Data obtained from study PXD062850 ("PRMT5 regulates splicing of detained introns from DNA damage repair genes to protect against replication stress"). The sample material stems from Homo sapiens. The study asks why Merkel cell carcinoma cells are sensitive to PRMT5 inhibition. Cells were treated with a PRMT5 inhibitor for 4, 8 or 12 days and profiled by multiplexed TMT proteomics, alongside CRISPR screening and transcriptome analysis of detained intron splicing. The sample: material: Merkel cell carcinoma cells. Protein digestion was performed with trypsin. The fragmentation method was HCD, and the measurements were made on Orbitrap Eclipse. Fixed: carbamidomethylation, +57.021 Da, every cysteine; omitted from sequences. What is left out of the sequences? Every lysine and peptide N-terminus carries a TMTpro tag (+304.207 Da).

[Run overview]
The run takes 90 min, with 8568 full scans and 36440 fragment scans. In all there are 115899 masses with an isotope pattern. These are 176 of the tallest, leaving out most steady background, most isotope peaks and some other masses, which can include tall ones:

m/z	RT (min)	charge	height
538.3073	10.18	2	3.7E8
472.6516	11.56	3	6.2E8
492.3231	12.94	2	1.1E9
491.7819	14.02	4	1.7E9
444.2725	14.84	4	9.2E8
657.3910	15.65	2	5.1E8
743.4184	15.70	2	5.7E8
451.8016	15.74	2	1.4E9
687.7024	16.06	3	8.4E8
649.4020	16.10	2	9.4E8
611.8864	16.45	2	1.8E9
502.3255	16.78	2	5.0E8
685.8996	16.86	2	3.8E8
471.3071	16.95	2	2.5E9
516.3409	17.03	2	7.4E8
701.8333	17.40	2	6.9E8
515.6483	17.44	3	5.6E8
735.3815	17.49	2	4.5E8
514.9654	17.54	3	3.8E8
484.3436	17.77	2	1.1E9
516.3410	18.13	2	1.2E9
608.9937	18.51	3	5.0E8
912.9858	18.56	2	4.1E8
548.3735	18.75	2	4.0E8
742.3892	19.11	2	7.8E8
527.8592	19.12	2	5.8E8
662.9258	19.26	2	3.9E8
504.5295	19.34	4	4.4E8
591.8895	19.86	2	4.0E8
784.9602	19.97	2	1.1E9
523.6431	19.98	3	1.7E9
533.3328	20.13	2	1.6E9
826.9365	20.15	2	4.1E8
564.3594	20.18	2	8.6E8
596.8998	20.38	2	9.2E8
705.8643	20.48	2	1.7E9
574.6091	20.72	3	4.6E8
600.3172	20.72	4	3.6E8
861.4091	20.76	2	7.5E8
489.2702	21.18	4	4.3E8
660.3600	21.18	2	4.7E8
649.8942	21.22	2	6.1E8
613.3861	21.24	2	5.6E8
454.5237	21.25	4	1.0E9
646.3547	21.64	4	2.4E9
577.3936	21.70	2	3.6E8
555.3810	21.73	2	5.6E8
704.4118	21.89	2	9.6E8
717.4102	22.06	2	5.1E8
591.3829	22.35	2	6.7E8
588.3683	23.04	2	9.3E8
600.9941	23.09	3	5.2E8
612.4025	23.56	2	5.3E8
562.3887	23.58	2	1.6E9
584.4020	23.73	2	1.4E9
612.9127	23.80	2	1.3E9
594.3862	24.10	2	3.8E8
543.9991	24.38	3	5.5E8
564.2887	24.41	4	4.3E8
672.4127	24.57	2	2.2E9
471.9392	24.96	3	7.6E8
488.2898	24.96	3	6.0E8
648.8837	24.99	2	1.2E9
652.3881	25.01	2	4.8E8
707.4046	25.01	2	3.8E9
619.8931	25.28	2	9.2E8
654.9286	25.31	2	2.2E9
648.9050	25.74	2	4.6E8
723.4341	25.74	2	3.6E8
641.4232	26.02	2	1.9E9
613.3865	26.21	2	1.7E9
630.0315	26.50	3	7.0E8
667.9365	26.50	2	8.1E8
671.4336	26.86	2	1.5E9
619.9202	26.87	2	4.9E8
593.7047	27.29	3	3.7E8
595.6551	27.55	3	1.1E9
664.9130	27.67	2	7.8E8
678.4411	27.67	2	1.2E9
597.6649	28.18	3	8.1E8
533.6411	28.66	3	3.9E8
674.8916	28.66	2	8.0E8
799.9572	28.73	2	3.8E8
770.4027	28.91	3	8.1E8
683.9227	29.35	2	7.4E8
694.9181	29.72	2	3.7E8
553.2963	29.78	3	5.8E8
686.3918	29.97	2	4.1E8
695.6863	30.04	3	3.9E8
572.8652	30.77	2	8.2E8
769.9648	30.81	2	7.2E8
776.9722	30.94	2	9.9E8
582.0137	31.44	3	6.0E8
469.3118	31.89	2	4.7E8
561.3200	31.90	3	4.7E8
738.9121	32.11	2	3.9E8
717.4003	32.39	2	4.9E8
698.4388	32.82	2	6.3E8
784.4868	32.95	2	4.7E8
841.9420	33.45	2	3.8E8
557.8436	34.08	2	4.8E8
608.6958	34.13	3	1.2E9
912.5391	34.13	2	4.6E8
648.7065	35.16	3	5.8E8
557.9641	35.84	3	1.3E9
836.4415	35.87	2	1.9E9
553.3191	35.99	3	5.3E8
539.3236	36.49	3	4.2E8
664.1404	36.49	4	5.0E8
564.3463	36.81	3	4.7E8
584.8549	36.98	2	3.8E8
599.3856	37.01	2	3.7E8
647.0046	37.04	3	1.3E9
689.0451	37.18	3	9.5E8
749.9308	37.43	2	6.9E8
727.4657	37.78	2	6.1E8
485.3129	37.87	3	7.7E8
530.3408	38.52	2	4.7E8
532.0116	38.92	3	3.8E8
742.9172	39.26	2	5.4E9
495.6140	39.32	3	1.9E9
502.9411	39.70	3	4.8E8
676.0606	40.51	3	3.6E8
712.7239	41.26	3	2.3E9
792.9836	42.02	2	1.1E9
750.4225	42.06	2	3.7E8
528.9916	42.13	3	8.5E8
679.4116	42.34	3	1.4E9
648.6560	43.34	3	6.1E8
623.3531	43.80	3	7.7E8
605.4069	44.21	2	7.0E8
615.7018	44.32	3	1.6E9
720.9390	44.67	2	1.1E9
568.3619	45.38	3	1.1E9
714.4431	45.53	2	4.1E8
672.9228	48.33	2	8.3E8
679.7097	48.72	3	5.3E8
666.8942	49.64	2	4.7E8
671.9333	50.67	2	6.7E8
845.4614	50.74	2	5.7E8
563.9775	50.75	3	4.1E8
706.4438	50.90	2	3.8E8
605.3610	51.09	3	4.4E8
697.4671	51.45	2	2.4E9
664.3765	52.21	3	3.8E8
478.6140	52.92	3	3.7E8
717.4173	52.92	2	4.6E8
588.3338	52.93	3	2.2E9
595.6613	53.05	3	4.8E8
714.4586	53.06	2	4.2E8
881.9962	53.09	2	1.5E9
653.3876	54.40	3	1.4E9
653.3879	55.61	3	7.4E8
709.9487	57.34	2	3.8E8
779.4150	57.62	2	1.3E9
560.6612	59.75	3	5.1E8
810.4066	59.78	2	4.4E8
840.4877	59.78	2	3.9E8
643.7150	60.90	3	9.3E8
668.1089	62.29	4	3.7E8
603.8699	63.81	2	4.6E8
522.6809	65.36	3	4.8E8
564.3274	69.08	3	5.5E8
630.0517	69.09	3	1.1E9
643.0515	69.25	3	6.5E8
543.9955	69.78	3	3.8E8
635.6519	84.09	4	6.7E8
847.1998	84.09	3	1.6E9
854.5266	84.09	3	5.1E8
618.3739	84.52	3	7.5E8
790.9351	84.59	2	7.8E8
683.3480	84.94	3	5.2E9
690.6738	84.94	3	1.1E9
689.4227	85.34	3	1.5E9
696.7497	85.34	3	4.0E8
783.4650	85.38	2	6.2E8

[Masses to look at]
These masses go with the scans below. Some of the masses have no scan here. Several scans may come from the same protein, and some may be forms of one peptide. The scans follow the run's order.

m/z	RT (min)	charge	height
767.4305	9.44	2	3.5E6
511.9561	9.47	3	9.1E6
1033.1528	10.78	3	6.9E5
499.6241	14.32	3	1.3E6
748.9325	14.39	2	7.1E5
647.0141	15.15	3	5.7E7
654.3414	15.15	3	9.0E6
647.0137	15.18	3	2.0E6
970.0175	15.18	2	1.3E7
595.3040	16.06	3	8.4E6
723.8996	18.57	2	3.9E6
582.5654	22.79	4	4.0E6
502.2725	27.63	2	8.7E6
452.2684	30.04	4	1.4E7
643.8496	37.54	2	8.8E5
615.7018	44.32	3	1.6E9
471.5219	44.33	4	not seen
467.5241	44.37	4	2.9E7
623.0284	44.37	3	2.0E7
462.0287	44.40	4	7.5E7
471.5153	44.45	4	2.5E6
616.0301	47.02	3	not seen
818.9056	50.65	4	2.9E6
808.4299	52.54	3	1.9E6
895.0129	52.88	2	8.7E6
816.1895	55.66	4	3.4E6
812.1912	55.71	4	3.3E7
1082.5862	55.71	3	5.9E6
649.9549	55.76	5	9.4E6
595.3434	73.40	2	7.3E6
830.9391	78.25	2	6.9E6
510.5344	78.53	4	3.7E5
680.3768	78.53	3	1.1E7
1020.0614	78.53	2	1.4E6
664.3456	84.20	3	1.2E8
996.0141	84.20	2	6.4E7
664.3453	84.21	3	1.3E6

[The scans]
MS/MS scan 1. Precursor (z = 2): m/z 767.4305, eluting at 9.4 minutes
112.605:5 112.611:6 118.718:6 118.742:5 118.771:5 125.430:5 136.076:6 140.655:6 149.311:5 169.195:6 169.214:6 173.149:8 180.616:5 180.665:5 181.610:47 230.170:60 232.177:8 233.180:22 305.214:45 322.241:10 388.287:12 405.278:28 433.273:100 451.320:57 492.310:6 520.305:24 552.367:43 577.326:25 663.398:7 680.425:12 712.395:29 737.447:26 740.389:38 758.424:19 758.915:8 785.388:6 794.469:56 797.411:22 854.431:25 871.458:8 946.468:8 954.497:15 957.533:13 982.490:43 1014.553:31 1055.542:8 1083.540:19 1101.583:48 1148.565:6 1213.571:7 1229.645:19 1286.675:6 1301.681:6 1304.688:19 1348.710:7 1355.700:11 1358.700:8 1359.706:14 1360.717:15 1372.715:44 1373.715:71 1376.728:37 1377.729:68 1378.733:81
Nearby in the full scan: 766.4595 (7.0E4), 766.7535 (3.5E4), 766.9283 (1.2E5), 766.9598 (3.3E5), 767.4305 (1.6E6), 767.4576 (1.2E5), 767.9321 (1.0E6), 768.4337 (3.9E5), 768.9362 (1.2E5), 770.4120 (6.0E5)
Peak identities: 451.320 = y1 +K; 552.367 = y2 +T; 680.425 = y3 +Q; 737.447 = y4 +G; 794.469 = y5 +G; 957.533 = y6 +Y; 1014.553 = y7 +G; 1101.583 = y8 +S; 433.273 = b1 +Q; 520.305 = b2 +S; 577.326 = b3 +G; 740.389 = b4 +Y; 797.411 = b5 +G; 854.431 = b6 +G; 982.490 = b7 +Q; 1083.540 = b8 +T; 663.398 = y3-17; 405.278 = a1; 492.310 = a2; 712.395 = a4; 954.497 = a7; 1055.542 = a8; 758.424 = prec-18(2+); 758.915 = prec-17(2+); 136.076 = imm(Y); 305.214 = tag ion
Sequence: QSGYGGQTK, 99%

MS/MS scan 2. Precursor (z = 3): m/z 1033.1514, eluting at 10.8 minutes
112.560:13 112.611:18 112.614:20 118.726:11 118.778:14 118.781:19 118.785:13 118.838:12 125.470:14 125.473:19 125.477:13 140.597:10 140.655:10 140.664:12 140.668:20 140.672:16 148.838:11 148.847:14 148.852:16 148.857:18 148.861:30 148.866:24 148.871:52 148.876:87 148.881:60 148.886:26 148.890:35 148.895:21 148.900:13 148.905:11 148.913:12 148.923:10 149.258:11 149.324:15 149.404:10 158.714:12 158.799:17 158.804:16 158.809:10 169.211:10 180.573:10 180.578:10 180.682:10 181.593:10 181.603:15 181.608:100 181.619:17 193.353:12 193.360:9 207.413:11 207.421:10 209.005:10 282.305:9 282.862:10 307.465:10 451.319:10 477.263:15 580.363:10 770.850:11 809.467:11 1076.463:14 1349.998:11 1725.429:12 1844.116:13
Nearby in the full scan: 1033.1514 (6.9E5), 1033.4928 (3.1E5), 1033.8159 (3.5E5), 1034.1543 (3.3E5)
Peak identities: 451.319 = y1 +K; 580.363 = y2 +E; 809.467 = y4 +TQ; 477.263 = b2 +GD; 1076.463 = b17(2+)
Sequence: GDLSRPEDADTSGPCCEHTQEK, 60%; or another sequence or form, 40%

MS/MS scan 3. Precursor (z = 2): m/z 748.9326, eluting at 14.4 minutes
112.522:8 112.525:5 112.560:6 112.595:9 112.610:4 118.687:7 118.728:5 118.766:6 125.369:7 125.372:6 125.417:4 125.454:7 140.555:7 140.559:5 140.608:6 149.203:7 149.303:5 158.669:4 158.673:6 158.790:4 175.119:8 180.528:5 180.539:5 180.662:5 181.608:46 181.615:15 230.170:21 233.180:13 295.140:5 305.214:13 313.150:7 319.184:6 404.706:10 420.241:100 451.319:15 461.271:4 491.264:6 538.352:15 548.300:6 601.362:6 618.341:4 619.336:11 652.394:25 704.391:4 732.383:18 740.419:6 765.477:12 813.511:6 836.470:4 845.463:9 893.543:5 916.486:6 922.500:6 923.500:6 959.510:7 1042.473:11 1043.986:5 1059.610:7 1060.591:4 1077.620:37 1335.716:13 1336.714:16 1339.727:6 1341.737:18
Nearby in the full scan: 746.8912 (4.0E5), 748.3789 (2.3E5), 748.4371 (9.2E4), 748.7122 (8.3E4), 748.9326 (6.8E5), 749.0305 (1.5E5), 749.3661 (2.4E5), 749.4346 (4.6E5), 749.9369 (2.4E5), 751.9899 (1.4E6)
Peak identities: 451.319 = y1 +K; 538.352 = y2 +S; 652.394 = y3 +N; 765.477 = y4 +L; 893.543 = y5 +Q; 1077.620 = y7 +PS; 420.241 = b1 +D; 732.383 = b4 +PSQ; 845.463 = b5 +L; 959.510 = b6 +N; 1059.610 = y7-18; 1060.591 = y7-17; 704.391 = a4; 740.419 = prec-17(2+); 295.140 = internal PSQ-18; 313.150 = internal PSQ; 305.214 = tag ion
Sequence: DPSQLNSK, 99%

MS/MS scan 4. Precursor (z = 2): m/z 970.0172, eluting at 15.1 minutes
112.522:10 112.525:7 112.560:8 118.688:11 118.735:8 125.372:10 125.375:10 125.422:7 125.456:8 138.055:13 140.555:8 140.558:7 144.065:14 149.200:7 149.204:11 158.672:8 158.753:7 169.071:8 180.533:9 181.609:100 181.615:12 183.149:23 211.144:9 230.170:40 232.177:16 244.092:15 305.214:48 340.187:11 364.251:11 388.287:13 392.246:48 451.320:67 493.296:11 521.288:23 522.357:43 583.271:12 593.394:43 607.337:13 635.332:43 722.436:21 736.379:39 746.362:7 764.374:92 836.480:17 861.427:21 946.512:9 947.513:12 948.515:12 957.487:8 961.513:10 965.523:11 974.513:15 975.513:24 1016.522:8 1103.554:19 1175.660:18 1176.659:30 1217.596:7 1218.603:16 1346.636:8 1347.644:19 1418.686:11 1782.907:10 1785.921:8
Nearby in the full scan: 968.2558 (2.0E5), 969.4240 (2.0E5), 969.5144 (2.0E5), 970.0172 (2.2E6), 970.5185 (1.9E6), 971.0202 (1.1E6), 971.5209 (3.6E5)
Peak identities: 451.320 = y1 +K; 522.357 = y2 +A; 593.394 = y3 +A; 722.436 = y4 +E; 836.480 = y5 +N; 965.523 = y6 +E; 1175.660 = y8 +PI; 392.246 = b1 +S; 521.288 = b2 +E; 635.332 = b3 +N; 764.374 = b4 +E; 861.427 = b5 +P; 974.513 = b6 +I; 1103.554 = b7 +E; 1217.596 = b8 +N; 1346.636 = b9 +E; 947.513 = y6-18; 746.362 = b4-18; 957.487 = b6-17; 364.251 = a1; 493.296 = a2; 607.337 = a3; 736.379 = a4; 946.512 = a6; 183.149 = internal PI-28; 211.144 = internal PI; 244.092 = internal EN; 340.187 = internal EPI; 583.271 = internal PIENE; 305.214 = tag ion; 948.515 = y6-18 M+1
Sequence: SENEPIENEAAK, 99%

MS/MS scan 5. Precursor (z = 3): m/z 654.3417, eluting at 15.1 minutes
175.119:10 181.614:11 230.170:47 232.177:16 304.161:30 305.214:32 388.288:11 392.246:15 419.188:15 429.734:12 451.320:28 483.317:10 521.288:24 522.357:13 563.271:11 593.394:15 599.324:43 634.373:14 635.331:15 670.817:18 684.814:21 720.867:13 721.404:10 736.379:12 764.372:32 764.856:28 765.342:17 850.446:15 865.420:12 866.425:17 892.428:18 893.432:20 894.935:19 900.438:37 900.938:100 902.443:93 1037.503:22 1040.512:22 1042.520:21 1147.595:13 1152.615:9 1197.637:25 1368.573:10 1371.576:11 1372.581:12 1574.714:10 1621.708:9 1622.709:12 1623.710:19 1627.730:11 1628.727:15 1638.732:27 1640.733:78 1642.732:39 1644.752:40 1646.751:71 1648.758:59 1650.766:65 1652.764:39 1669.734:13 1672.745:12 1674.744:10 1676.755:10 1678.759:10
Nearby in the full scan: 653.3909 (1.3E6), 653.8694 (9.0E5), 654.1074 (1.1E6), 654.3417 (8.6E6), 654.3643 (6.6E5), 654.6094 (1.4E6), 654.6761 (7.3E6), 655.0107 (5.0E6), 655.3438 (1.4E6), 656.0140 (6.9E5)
Compared with scan 4, the neutral mass is about 21.98 Da heavier. The peaks in common include that scan's b1, b2, b3, b4, y1, y2 and y3. Moved by the same mass: that scan's y8 to 1197.637.
Peak identities: 451.320 = y1 +K; 522.357 = y2 +A; 593.394 = y3 +A; 429.734 = y5(2+) +NE(na); 1197.637 = y8 +PIE; 599.324 = y8(2+); 720.867 = y10(2+) +NE; 392.246 = b1 +S; 521.288 = b2 +E; 635.331 = b3 +N; 764.372 = b4 +E; 736.379 = a4; 305.214 = tag ion
Sequence: SENEPIENEAAK, carrying a sodium ion in place of a proton (+21.982 Da) at an undetermined site, 90%

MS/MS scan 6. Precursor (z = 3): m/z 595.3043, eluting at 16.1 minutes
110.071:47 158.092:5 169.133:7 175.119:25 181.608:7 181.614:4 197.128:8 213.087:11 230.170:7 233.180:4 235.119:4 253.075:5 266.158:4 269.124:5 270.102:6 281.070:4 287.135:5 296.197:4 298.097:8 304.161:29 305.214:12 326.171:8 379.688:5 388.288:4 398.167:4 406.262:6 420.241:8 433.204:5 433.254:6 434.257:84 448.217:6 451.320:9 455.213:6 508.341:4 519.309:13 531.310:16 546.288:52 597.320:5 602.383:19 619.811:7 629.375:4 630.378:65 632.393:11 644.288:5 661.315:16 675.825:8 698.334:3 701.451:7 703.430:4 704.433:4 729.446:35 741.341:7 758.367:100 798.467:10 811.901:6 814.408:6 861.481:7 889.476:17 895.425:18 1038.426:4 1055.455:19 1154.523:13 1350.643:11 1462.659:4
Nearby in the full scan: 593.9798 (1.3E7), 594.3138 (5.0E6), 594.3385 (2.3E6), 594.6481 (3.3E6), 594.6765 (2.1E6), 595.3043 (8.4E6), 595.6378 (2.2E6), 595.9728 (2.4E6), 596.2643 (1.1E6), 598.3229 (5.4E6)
Peak identities: 175.119 = y1 +R; 304.161 = y2 +E; 433.204 = y3 +E; 546.288 = y4 +L; 661.315 = y5 +D; 758.367 = y6 +P; 379.688 = y6(2+); 895.425 = y7 +H; 448.217 = y7(2+); 1055.455 = y8 +C; 1154.523 = y9 +V; 1350.643 = y11 +PV; 675.825 = y11(2+); 434.257 = b1 +E; 531.310 = b2 +P; 630.378 = b3 +V; 729.446 = b4 +V; 889.476 = b5 +C; 619.811 = b8(2+) +HPD; 158.092 = y1-17; 287.135 = y2-17; 644.288 = y5-17; 741.341 = y6-17; 1038.426 = y8-17; 406.262 = a1; 602.383 = a3; 701.451 = a4; 861.481 = a5; 169.133 = internal PV-28; 197.128 = internal PV; 213.087 = internal PD; 235.119 = internal HP; 270.102 = internal CH-28; 296.197 = internal PVV; 298.097 = internal CH; 326.171 = internal PDL; 455.213 = internal PDLE; 110.071 = imm(H); 305.214 = tag ion
Sequence: EPVVCHPDLEER, 99%

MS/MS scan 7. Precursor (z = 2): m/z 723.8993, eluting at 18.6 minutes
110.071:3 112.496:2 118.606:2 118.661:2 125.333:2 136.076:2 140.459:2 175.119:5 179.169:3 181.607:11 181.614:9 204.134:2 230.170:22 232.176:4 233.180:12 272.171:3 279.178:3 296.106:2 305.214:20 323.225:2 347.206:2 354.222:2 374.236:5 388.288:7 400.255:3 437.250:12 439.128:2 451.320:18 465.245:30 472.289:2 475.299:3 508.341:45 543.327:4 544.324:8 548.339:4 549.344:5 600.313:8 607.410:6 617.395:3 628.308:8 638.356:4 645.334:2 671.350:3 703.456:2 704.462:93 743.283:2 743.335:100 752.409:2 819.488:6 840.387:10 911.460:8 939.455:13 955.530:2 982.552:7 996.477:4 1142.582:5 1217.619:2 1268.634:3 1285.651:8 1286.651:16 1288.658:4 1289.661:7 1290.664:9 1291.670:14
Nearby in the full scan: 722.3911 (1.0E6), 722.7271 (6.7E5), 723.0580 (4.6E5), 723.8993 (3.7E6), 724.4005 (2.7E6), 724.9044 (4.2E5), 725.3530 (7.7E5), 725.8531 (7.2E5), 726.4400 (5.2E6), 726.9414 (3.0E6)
Peak identities: 451.320 = y1 +K; 508.341 = y2 +G; 607.410 = y3 +V; 704.462 = y4 +P; 819.488 = y5 +D; 982.552 = y6 +Y; 465.245 = b1 +C; 628.308 = b2 +Y; 743.335 = b3 +D; 840.387 = b4 +P; 939.455 = b5 +V; 996.477 = b6 +G; 437.250 = a1; 600.313 = a2; 911.460 = a5; 136.076 = imm(Y); 305.214 = tag ion
Sequence: CYDPVGK, 99%

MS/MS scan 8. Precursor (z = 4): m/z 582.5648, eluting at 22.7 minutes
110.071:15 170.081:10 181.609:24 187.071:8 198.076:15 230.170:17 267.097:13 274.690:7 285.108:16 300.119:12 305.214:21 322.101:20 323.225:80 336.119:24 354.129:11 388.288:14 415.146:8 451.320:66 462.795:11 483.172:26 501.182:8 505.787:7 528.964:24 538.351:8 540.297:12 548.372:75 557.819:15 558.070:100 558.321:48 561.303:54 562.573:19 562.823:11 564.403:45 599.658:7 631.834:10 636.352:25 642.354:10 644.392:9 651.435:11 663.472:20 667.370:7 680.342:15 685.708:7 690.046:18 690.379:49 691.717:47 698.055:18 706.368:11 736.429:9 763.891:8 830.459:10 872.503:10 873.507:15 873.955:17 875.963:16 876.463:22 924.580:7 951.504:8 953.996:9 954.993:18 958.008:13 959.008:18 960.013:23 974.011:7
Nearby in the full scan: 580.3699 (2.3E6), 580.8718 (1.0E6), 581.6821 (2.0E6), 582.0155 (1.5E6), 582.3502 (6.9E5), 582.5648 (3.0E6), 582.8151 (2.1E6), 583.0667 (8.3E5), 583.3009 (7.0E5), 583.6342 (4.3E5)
Peak identities: -
Sequence: unidentified

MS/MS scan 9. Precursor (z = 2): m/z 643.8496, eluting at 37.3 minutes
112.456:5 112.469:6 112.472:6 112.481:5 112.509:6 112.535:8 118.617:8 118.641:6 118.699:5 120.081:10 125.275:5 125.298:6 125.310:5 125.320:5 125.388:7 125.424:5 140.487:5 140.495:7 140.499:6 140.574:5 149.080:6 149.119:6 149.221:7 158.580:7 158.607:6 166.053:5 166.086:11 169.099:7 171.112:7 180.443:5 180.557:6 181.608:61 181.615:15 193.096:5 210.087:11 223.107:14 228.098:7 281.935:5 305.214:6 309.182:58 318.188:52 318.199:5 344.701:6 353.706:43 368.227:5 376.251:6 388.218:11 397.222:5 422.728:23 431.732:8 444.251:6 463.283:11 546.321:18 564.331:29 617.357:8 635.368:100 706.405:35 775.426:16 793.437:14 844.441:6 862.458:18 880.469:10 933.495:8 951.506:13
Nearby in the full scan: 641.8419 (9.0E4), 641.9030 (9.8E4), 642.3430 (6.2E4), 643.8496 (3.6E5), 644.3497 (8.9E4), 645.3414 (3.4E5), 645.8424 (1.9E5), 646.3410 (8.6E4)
Peak identities: 166.086 = y1 +F; 223.107 = y2 +G; 376.251 = b1 +A; 463.283 = b2 +S; 564.331 = b3 +T; 635.368 = b4 +A; 706.405 = b5 +A; 793.437 = b6 +S; 880.469 = b7 +S; 951.506 = b8 +A; 546.321 = b3-18; 617.357 = b4-18; 775.426 = b6-18; 862.458 = b7-18; 933.495 = b8-18; 120.081 = imm(F); 305.214 = tag ion
Sequence: ASTAASSALGF, 99%

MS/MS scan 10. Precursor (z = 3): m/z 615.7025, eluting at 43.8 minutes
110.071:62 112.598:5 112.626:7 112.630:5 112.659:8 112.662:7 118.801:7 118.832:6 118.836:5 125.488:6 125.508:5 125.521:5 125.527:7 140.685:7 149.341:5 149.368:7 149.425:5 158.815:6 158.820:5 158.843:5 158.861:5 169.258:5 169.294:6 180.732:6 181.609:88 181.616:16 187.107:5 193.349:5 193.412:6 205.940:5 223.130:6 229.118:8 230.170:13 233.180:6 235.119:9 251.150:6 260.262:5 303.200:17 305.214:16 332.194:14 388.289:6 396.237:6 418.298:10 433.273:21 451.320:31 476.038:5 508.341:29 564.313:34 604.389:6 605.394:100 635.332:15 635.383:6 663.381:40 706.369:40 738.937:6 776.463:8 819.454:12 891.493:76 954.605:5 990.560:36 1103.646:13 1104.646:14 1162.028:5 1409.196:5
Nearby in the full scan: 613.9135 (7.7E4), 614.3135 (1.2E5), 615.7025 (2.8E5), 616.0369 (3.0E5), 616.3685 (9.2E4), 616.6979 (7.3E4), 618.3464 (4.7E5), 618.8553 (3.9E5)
Peak identities: 451.320 = y1 +K; 508.341 = y2 +G; 605.394 = y3 +P; 303.200 = y3(2+); 954.605 = y6 +VLH; 433.273 = b1 +Q; 564.313 = b2 +M; 663.381 = b3 +V; 776.463 = b4 +I; 891.493 = b5 +D; 990.560 = b6 +V; 1103.646 = b7 +L; 635.383 = a3; 229.118 = internal ID; 235.119 = internal HP; 251.150 = internal LH; 110.071 = imm(H); 305.214 = tag ion; 1104.646 = b7 M+1
Sequence: QMVIDVLHPGK, 99%

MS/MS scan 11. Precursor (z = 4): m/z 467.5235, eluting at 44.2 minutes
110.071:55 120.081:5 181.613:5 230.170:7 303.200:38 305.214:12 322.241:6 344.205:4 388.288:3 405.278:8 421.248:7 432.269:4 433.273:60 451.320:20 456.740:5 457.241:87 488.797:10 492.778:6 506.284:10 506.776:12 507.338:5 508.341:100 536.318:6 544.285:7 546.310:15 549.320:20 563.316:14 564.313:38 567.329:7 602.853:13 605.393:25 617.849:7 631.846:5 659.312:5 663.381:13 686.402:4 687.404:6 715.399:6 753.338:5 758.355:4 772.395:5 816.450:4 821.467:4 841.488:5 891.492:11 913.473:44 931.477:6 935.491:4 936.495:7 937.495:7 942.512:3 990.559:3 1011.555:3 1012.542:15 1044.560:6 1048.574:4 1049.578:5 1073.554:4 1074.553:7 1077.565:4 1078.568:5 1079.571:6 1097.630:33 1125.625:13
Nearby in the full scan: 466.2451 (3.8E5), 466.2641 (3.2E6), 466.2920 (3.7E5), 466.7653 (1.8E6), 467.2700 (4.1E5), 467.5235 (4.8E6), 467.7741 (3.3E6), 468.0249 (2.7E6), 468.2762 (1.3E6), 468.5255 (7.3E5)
Against scan 10, the neutral mass is about 21.98 Da heavier. Shared peaks include scan 10's b1, b2, b3, y1, y2, y3 and y3(2+). Moved by the same mass: that scan's b5 to 913.473, b6 to 1012.542, b7 to 1125.625.
Peak identities: 451.320 = y1 +K; 508.341 = y2 +G; 605.393 = y3 +P; 303.200 = y3(2+); 546.310 = y7(2+); 602.853 = y8(2+) +I; 433.273 = b1 +Q; 564.313 = b2 +M; 663.381 = b3 +V; 913.473 = b5 +ID(na); 1012.542 = b6 +V; 1125.625 = b7 +L; 631.846 = b8(2+) +H; 405.278 = a1; 536.318 = a2; 1097.630 = a7; 110.071 = imm(H); 305.214 = tag ion
Sequence: QMVIDVLHPGK + a sodium ion in place of a proton (+21.982 Da) (site open), 90%

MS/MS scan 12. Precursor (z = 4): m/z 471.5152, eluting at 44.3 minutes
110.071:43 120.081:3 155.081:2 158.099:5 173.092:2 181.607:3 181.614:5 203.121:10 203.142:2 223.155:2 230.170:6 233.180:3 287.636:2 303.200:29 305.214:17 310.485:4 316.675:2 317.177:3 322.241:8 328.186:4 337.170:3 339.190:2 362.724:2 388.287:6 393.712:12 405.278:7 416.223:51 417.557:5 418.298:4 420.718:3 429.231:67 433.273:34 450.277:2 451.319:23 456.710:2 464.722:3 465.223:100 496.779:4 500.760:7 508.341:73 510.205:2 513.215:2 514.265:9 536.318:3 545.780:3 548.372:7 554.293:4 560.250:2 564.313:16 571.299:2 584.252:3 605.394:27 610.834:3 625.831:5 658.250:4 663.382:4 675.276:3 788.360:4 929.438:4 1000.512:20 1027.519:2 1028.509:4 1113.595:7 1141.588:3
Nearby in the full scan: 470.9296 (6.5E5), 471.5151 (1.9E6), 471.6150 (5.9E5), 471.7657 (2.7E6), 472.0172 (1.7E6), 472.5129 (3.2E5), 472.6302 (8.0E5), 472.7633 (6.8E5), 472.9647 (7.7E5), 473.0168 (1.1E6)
Against scan 10, this peptide measures about 37.95 Da heavier. Recurring here: that scan's b1, b2, b3, y1, y2, y3 and y3(2+). Shifted by that mass: scan 10's b5 to 929.438, b6 to 1028.509, b7 to 1141.588.
Peak identities: 451.319 = y1 +K; 508.341 = y2 +G; 605.394 = y3 +P; 303.200 = y3(2+); 554.293 = y7(2+); 610.834 = y8(2+) +I; 433.273 = b1 +Q; 564.313 = b2 +M; 663.382 = b3 +V; 929.438 = b5 +ID(ca); 1028.509 = b6 +V; 1141.588 = b7 +L; 545.780 = y7-17(2+); 405.278 = a1; 536.318 = a2; 1000.512 = a6; 1113.595 = a7; 110.071 = imm(H); 305.214 = tag ion
Sequence: QMVIDVLHPGK and a calcium ion in place of two protons (+37.947 Da), position not fixed by the fragments, 90%

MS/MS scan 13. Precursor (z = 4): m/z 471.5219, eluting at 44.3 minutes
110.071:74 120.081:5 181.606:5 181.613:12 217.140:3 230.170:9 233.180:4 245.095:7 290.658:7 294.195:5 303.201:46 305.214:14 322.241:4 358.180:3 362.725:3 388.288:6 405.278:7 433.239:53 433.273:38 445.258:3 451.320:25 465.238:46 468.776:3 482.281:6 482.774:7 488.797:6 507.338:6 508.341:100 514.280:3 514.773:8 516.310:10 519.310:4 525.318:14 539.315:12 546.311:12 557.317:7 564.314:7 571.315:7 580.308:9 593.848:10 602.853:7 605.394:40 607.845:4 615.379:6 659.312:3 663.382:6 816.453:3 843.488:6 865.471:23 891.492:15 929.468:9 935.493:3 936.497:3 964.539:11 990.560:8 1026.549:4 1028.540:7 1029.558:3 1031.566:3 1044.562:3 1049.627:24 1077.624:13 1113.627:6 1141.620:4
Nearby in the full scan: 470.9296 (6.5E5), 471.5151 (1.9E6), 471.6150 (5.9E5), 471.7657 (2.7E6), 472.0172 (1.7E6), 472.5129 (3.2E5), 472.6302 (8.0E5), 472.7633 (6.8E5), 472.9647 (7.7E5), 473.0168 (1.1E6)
Compared with scan 11, this peptide measures about 15.99 Da heavier. Shared peaks include that scan's b1, y1, y2, y3, y3(2+), y7(2+) and y8(2+). Moved by the same mass: that scan's b2 to 580.308, b5 to 929.468, b6 to 1028.540, b7 to 1141.620.
Peak identities: 451.320 = y1 +K; 508.341 = y2 +G; 605.394 = y3 +P; 303.201 = y3(2+); 546.311 = y7(2+); 602.853 = y8(2+) +I; 433.273 = b1 +Q; 580.308 = b2 +M(ox); 929.468 = b5 +VID(na); 1028.540 = b6 +V; 1141.620 = b7 +L; 593.848 = y8-18(2+); 516.310 = b2-64; 615.379 = b3-64; 865.471 = b5-64; 964.539 = b6-64; 1077.624 = b7-64; 405.278 = a1; 1113.627 = a7; 110.071 = imm(H); 305.214 = tag ion
Sequence: QM(ox)VIDVLHPGK with a sodium ion in place of a proton (+21.982 Da) (unlocalised), 90%

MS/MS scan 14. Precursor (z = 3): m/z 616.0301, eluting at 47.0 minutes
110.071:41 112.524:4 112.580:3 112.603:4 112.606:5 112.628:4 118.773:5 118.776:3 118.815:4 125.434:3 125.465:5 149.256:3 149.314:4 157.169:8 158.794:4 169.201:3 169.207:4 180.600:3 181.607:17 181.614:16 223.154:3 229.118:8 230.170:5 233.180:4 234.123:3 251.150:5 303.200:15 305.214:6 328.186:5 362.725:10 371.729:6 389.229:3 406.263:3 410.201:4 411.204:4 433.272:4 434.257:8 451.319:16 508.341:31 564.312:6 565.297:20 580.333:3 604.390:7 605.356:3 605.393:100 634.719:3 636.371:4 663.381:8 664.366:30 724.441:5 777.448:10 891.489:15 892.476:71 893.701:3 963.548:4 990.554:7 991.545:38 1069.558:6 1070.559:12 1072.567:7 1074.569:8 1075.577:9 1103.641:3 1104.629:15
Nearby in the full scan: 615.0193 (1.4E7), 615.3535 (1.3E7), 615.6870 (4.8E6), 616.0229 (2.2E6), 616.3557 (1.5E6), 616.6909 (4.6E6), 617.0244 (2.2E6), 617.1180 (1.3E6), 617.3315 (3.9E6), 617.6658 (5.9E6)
Against scan 10, this peptide measures about 0.98 Da heavier. Shared peaks include that scan's y1, y2, y3 and y3(2+). Moved by the same mass: that scan's b1 to 434.257, b2 to 565.297, b3 to 664.366, b4 to 777.448, b5 to 892.476.
Peak identities: 451.319 = y1 +K; 508.341 = y2 +G; 605.393 = y3 +P; 303.200 = y3(2+); 371.729 = y4(2+) +H; 434.257 = b1 +Q(deam); 565.297 = b2 +M; 664.366 = b3 +V; 777.448 = b4 +I; 892.476 = b5 +D; 991.545 = b6 +V; 1104.629 = b7 +L; 724.441 = y4-18; 406.263 = a1; 636.371 = a3; 963.548 = a6; 223.154 = internal LH-28; 229.118 = internal ID; 251.150 = internal LH; 328.186 = internal VID; 110.071 = imm(H); 305.214 = tag ion
Sequence: Q(deam)MVIDVLHPGK, 95%

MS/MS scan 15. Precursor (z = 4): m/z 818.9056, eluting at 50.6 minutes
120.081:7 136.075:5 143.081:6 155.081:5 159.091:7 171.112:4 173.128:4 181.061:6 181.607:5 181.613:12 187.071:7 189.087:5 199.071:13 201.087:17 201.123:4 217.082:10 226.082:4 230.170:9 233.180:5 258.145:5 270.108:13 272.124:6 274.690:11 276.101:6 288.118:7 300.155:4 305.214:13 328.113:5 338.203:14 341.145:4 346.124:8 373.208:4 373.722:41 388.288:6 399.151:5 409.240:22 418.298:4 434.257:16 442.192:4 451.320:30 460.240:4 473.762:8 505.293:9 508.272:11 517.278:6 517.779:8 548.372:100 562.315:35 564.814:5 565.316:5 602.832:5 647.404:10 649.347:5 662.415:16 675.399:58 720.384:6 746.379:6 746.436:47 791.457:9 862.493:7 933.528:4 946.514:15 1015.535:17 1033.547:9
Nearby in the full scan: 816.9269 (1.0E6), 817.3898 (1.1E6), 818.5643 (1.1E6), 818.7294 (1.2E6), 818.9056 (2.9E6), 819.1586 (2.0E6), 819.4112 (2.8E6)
Peak identities: 451.320 = y1 +K; 548.372 = y2 +P; 274.690 = y2(2+); 662.415 = y3 +N; 791.457 = y4 +E; 862.493 = y5 +A; 933.528 = y6 +A; 434.257 = b1 +E; 505.293 = b2 +A; 562.315 = b3 +G; 675.399 = b4 +I; 746.436 = b5 +A; 946.514 = b7 +AE; 1033.547 = b8 +S; 1015.535 = b8-18; 647.404 = a4; 143.081 = internal AA; 171.112 = internal GI; 173.128 = internal SL-28; 187.071 = internal GE; 189.087 = internal ES-28; 199.071 = internal ES-18; 201.087 = internal AE; 201.123 = internal SL; 217.082 = internal ES; 258.145 = internal SLG; 270.108 = internal AES-18; 272.124 = internal AAE; 288.118 = internal AES; 300.155 = internal LGE; 328.113 = internal SEE-18; 341.145 = internal ENP; 346.124 = internal SEE; 305.214 = tag ion
Sequence: EAGIAAESLGEMAESSGVSEEAAENPK selected as M+1, 90%

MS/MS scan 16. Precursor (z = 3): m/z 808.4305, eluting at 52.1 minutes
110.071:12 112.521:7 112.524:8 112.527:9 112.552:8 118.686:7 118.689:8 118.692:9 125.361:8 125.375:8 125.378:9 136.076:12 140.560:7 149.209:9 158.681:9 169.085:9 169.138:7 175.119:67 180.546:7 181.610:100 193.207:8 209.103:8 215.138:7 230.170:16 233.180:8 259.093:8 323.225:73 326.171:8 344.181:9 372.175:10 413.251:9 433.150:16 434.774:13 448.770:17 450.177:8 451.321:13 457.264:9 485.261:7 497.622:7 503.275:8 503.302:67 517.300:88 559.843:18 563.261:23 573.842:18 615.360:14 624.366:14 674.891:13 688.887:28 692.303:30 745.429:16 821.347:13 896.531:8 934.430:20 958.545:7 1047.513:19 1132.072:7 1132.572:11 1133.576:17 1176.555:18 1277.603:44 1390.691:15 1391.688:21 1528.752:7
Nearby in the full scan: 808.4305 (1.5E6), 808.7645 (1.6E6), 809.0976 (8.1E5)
Peak identities: -
Sequence: unassigned

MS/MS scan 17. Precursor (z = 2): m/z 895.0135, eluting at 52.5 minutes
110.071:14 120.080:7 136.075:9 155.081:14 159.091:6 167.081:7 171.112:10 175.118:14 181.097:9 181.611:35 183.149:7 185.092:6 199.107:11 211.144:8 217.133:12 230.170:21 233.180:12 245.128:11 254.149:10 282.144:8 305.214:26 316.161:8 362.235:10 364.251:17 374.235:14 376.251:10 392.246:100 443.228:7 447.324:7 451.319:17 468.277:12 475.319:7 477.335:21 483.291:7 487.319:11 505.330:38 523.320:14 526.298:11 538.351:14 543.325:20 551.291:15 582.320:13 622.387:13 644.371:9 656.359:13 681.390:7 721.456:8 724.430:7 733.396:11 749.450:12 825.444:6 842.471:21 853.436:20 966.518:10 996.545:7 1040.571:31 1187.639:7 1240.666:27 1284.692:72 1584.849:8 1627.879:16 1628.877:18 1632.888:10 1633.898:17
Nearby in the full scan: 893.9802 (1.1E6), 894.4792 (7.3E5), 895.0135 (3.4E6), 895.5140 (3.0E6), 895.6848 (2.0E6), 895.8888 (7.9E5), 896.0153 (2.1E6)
Peak identities: 451.319 = y1 +K; 538.351 = y2 +S; 724.430 = y3 +W; 468.277 = b1 +Y; 582.320 = b2 +N; 681.390 = b3 +V; 853.436 = b5 +GD; 966.518 = b6 +L; 825.444 = a5; 136.075 = imm(Y); 159.091 = imm(W); 305.214 = tag ion
Sequence: YNVGDLVWSK, 90%

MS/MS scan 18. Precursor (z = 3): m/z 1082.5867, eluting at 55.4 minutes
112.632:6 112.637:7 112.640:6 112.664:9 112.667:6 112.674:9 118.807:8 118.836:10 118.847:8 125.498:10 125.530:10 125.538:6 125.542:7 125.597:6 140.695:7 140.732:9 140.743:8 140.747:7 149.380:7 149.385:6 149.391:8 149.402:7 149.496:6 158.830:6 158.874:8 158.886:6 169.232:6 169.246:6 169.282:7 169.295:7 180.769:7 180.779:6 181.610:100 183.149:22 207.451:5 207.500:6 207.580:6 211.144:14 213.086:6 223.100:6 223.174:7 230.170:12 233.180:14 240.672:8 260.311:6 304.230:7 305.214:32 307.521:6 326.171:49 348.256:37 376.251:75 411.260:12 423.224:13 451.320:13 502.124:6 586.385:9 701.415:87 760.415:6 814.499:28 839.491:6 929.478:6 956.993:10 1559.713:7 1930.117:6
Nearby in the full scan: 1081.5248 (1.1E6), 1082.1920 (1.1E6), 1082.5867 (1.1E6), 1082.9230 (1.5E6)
Peak identities: 451.320 = y1 +K; 956.993 = y11(2+); 376.251 = b1 +A; 586.385 = b3 +PL; 701.415 = b4 +D; 814.499 = b5 +I; 348.256 = a1; 326.171 = internal PLD; 423.224 = internal PIPD; 760.415 = internal PKDD; 839.491 = internal PPPKD; 305.214 = tag ion
Sequence: APLDIPIPDPPPKDDEMETDK, 90%

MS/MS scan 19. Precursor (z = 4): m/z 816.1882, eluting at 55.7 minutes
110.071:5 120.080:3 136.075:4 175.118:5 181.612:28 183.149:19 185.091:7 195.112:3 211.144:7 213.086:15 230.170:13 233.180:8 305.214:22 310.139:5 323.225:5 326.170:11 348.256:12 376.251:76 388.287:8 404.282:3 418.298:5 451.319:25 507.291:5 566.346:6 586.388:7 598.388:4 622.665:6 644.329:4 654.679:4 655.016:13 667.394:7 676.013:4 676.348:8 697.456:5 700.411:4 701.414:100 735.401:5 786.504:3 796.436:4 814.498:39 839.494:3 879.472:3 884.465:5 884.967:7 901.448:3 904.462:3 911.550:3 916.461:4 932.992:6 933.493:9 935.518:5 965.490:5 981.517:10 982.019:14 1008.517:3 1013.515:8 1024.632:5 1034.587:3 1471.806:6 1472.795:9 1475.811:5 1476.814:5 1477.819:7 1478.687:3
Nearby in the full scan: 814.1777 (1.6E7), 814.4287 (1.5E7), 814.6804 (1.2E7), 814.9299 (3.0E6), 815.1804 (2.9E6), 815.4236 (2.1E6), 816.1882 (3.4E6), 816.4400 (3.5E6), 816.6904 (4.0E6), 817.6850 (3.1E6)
Relative to scan 18, the neutral mass is about 15.99 Da heavier. Recurring here: that scan's b1, b3, b4, b5 and y1.
Peak identities: 451.319 = y1 +K; 566.346 = y2 +D; 667.394 = y3 +T; 796.436 = y4 +E; 916.461 = y10(2+); 1013.515 = y12(2+) +PP; 676.013 = y12(3+); 376.251 = b1 +A; 586.388 = b3 +PL; 701.414 = b4 +D; 814.498 = b5 +I; 911.550 = b6 +P; 1024.632 = b7 +I; 879.472 = y5-64; 1008.517 = y6-64; 884.465 = y10-64(2+); 981.517 = y12-64(2+); 348.256 = a1; 786.504 = a5; 183.149 = internal PL-28; 185.091 = internal PD-28; 195.112 = internal PP; 211.144 = internal PL; 213.086 = internal PD; 310.139 = internal PDP; 326.170 = internal PLD; 839.494 = internal PPPKD; 305.214 = tag ion; 676.348 = y12(3+) M+1; 884.967 = y10-64(2+) M+1; 982.019 = y12-64(2+) M+1
Sequence: APLDIPIPDPPPKDDEM(ox)ETDK, 99%

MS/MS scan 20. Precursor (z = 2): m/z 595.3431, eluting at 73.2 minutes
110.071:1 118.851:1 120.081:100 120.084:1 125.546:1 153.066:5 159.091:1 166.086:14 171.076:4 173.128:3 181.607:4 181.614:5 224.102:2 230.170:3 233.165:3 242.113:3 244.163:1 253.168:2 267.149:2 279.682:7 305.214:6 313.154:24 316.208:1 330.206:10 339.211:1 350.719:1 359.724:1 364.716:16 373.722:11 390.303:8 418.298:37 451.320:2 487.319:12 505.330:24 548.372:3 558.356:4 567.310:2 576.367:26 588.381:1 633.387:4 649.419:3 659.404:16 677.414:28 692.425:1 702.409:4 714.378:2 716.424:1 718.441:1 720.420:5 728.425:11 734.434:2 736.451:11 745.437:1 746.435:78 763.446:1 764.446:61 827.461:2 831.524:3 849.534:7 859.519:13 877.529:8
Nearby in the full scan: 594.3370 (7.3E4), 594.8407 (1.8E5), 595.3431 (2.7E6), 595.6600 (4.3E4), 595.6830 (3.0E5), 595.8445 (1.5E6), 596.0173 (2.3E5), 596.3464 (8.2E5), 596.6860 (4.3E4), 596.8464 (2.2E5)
Peak identities: 166.086 = y1 +F; 313.154 = y2 +F; 418.298 = b1 +I; 505.330 = b2 +S; 576.367 = b3 +A; 677.414 = b4 +T; 764.446 = b5 +S; 877.529 = b6 +I; 487.319 = b2-18; 558.356 = b3-18; 659.404 = b4-18; 746.435 = b5-18; 859.519 = b6-18; 390.303 = a1; 548.372 = a3; 649.419 = a4; 736.451 = a5; 849.534 = a6; 120.081 = imm(F); 305.214 = tag ion
Sequence: ISATSIFF, 99%

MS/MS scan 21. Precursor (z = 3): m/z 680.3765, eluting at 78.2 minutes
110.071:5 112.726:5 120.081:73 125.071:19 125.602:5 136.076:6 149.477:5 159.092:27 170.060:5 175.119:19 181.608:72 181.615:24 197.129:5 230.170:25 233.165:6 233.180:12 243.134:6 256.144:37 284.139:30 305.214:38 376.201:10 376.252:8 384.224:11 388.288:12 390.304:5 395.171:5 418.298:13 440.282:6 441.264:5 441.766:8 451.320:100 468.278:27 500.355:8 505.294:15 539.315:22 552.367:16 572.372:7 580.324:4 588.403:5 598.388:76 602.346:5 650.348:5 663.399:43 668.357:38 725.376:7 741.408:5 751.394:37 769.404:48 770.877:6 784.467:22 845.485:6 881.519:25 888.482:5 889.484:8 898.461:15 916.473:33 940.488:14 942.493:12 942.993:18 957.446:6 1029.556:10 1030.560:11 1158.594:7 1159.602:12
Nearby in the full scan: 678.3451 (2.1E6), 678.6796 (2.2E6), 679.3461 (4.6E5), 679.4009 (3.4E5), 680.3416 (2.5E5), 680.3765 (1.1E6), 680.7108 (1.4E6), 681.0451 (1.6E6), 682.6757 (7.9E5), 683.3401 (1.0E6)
Peak identities: 451.320 = y1 +K; 598.388 = y2 +F; 784.467 = y3 +W; 881.519 = y4 +P; 441.264 = y4(2+); 468.278 = b1 +Y; 539.315 = b2 +A; 668.357 = b3 +E; 769.404 = b4 +T; 916.473 = b5 +F; 1029.556 = b6 +L; 1158.594 = b7 +E; 384.224 = y3-17(2+); 650.348 = b3-18; 751.394 = b4-18; 898.461 = b5-18; 440.282 = a1; 741.408 = a4; 888.482 = a5; 243.134 = internal LE; 256.144 = internal PW-28; 284.139 = internal PW; 120.081 = imm(F); 136.076 = imm(Y); 159.092 = imm(W); 305.214 = tag ion; 1030.560 = b6 M+1
Sequence: YAETFLEPWFK, 99%

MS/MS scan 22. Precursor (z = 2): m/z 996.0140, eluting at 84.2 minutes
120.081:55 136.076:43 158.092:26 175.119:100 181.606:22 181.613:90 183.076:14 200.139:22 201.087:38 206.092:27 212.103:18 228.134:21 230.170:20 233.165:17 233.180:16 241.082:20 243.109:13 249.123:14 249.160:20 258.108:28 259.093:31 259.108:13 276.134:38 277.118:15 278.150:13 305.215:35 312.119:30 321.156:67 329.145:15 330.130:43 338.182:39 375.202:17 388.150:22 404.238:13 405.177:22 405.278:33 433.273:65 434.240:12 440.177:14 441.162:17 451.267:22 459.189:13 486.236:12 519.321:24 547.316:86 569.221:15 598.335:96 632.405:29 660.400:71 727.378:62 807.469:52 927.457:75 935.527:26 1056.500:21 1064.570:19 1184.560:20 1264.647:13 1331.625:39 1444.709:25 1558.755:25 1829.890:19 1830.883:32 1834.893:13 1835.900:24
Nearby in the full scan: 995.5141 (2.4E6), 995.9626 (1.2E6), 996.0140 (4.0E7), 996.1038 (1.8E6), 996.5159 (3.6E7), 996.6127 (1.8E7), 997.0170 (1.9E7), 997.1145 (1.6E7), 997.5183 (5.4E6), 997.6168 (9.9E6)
Peak identities: 175.119 = y1 +R; 338.182 = y2 +Y; 451.267 = y3 +L; 598.335 = y4 +F; 727.378 = y5 +E; 927.457 = y7 +AE; 1056.500 = y8 +E; 1184.560 = y9 +Q; 1331.625 = y10 +F; 1444.709 = y11 +L; 1558.755 = y12 +N; 433.273 = b1 +Q; 547.316 = b2 +N; 660.400 = b3 +L; 807.469 = b4 +F; 935.527 = b5 +Q; 1064.570 = b6 +E; 1264.647 = b8 +AE; 158.092 = y1-17; 321.156 = y2-17; 434.240 = y3-17; 405.278 = a1; 519.321 = a2; 632.405 = a3; 183.076 = internal EA-18; 200.139 = internal NL-28; 201.087 = internal EA; 228.134 = internal NL; 241.082 = internal EE-18; 249.123 = internal EF-28; 258.108 = internal QE; 259.093 = internal EE; 259.108 = internal EF-18; 276.134 = internal FQ; 277.118 = internal EF; 312.119 = internal EAE-18; 329.145 = internal QEA; 330.130 = internal EAE; 375.202 = internal NLF; 405.177 = internal FQE; 120.081 = imm(F); 136.076 = imm(Y); 305.215 = tag ion
Sequence: QNLFQEAEEFLYR, 99%

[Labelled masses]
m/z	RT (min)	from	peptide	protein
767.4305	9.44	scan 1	QSGYGGQTK	RPL36A (or a close relative)
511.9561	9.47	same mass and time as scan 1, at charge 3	QSGYGGQTK	RPL36A (or a close relative)
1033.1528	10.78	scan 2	GDLSRPEDADTSGPCCEHTQEK (uncertain)	ASPSCR1, if the peptide is right
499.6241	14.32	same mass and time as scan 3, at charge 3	DPSQLNSK	THUMPD1
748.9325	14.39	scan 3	DPSQLNSK	THUMPD1
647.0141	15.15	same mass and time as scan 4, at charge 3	SENEPIENEAAK	SUCLG2
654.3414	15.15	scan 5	SENEPIENEAAK, carrying a sodium ion in place of a proton (+21.982 Da) at an undetermined site	SUCLG2
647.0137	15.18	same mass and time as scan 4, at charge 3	SENEPIENEAAK	SUCLG2
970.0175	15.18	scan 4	SENEPIENEAAK	SUCLG2
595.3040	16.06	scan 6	EPVVCHPDLEER	ASPSCR1
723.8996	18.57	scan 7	CYDPVGK	ASPSCR1
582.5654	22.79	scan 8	not assigned	-
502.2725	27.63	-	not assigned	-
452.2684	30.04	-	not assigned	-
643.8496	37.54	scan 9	ASTAASSALGF	NSD2
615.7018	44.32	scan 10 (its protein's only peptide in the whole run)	QMVIDVLHPGK	RPS24 (rests on one peptide)
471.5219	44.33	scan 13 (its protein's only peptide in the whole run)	QM(ox)VIDVLHPGK with a sodium ion in place of a proton (+21.982 Da); the site is not settled	RPS24 (rests on one peptide)
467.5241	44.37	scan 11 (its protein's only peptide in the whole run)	QMVIDVLHPGK with a sodium ion in place of a proton (+21.982 Da); the site is not settled	RPS24 (rests on one peptide)
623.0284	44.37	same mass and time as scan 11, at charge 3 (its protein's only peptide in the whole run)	QMVIDVLHPGK, carrying a sodium ion in place of a proton (+21.982 Da) at an undetermined site	RPS24 (rests on one peptide)
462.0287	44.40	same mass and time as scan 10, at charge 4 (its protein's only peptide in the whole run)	QMVIDVLHPGK	RPS24 (rests on one peptide)
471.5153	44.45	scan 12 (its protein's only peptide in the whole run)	QMVIDVLHPGK with a calcium ion in place of two protons (+37.947 Da); the site is not settled	RPS24 (rests on one peptide)
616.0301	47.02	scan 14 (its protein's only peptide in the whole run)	Q(deam)MVIDVLHPGK	RPS24 (rests on one peptide)
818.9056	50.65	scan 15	EAGIAAESLGEMAESSGVSEEAAENPK selected as M+1	NSD2
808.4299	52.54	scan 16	not assigned	-
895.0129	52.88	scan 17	YNVGDLVWSK	NSD2
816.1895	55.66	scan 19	APLDIPIPDPPPKDDEM(ox)ETDK	PSME2
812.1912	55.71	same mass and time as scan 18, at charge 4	APLDIPIPDPPPKDDEMETDK	PSME2
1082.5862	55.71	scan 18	APLDIPIPDPPPKDDEMETDK	PSME2
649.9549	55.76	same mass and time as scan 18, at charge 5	APLDIPIPDPPPKDDEMETDK	PSME2
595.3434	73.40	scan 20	ISATSIFF	SHMT2 (or a close relative)
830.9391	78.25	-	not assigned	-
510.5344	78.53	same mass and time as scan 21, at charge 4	YAETFLEPWFK	THUMPD1
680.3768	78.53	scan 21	YAETFLEPWFK	THUMPD1
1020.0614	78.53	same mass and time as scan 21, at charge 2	YAETFLEPWFK	THUMPD1
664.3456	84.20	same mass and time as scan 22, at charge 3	QNLFQEAEEFLYR	PSME2
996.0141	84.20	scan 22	QNLFQEAEEFLYR	PSME2
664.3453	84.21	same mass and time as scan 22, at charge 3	QNLFQEAEEFLYR	PSME2

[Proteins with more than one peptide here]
- Scans 3 and 21: 2 peptides of THUMP domain-containing protein 1 (THUMPD1, Q9NXG2). These scans cover residues 179-189 and 273-280 of its 353 residues.
- Scans 6 and 7: 2 peptides of Tether containing UBX domain for GLUT4 (ASPSCR1, Q9BZE9). These scans cover residues 174-180 and 321-332 of its 553 residues. Scan 2 may belong here too.
- Scans 9, 15 and 17: 3 peptides of Histone-lysine N-methyltransferase NSD2 (NSD2, O96028). These scans cover residues 220-229, 362-388 and 603-613 of its 1365 residues.
- Scans 18, 19 and 22: 2 peptides of Proteasome activator complex subunit 2 (PSME2, Q9UL46). These scans cover residues 22-34 and 62-82 of its 239 residues.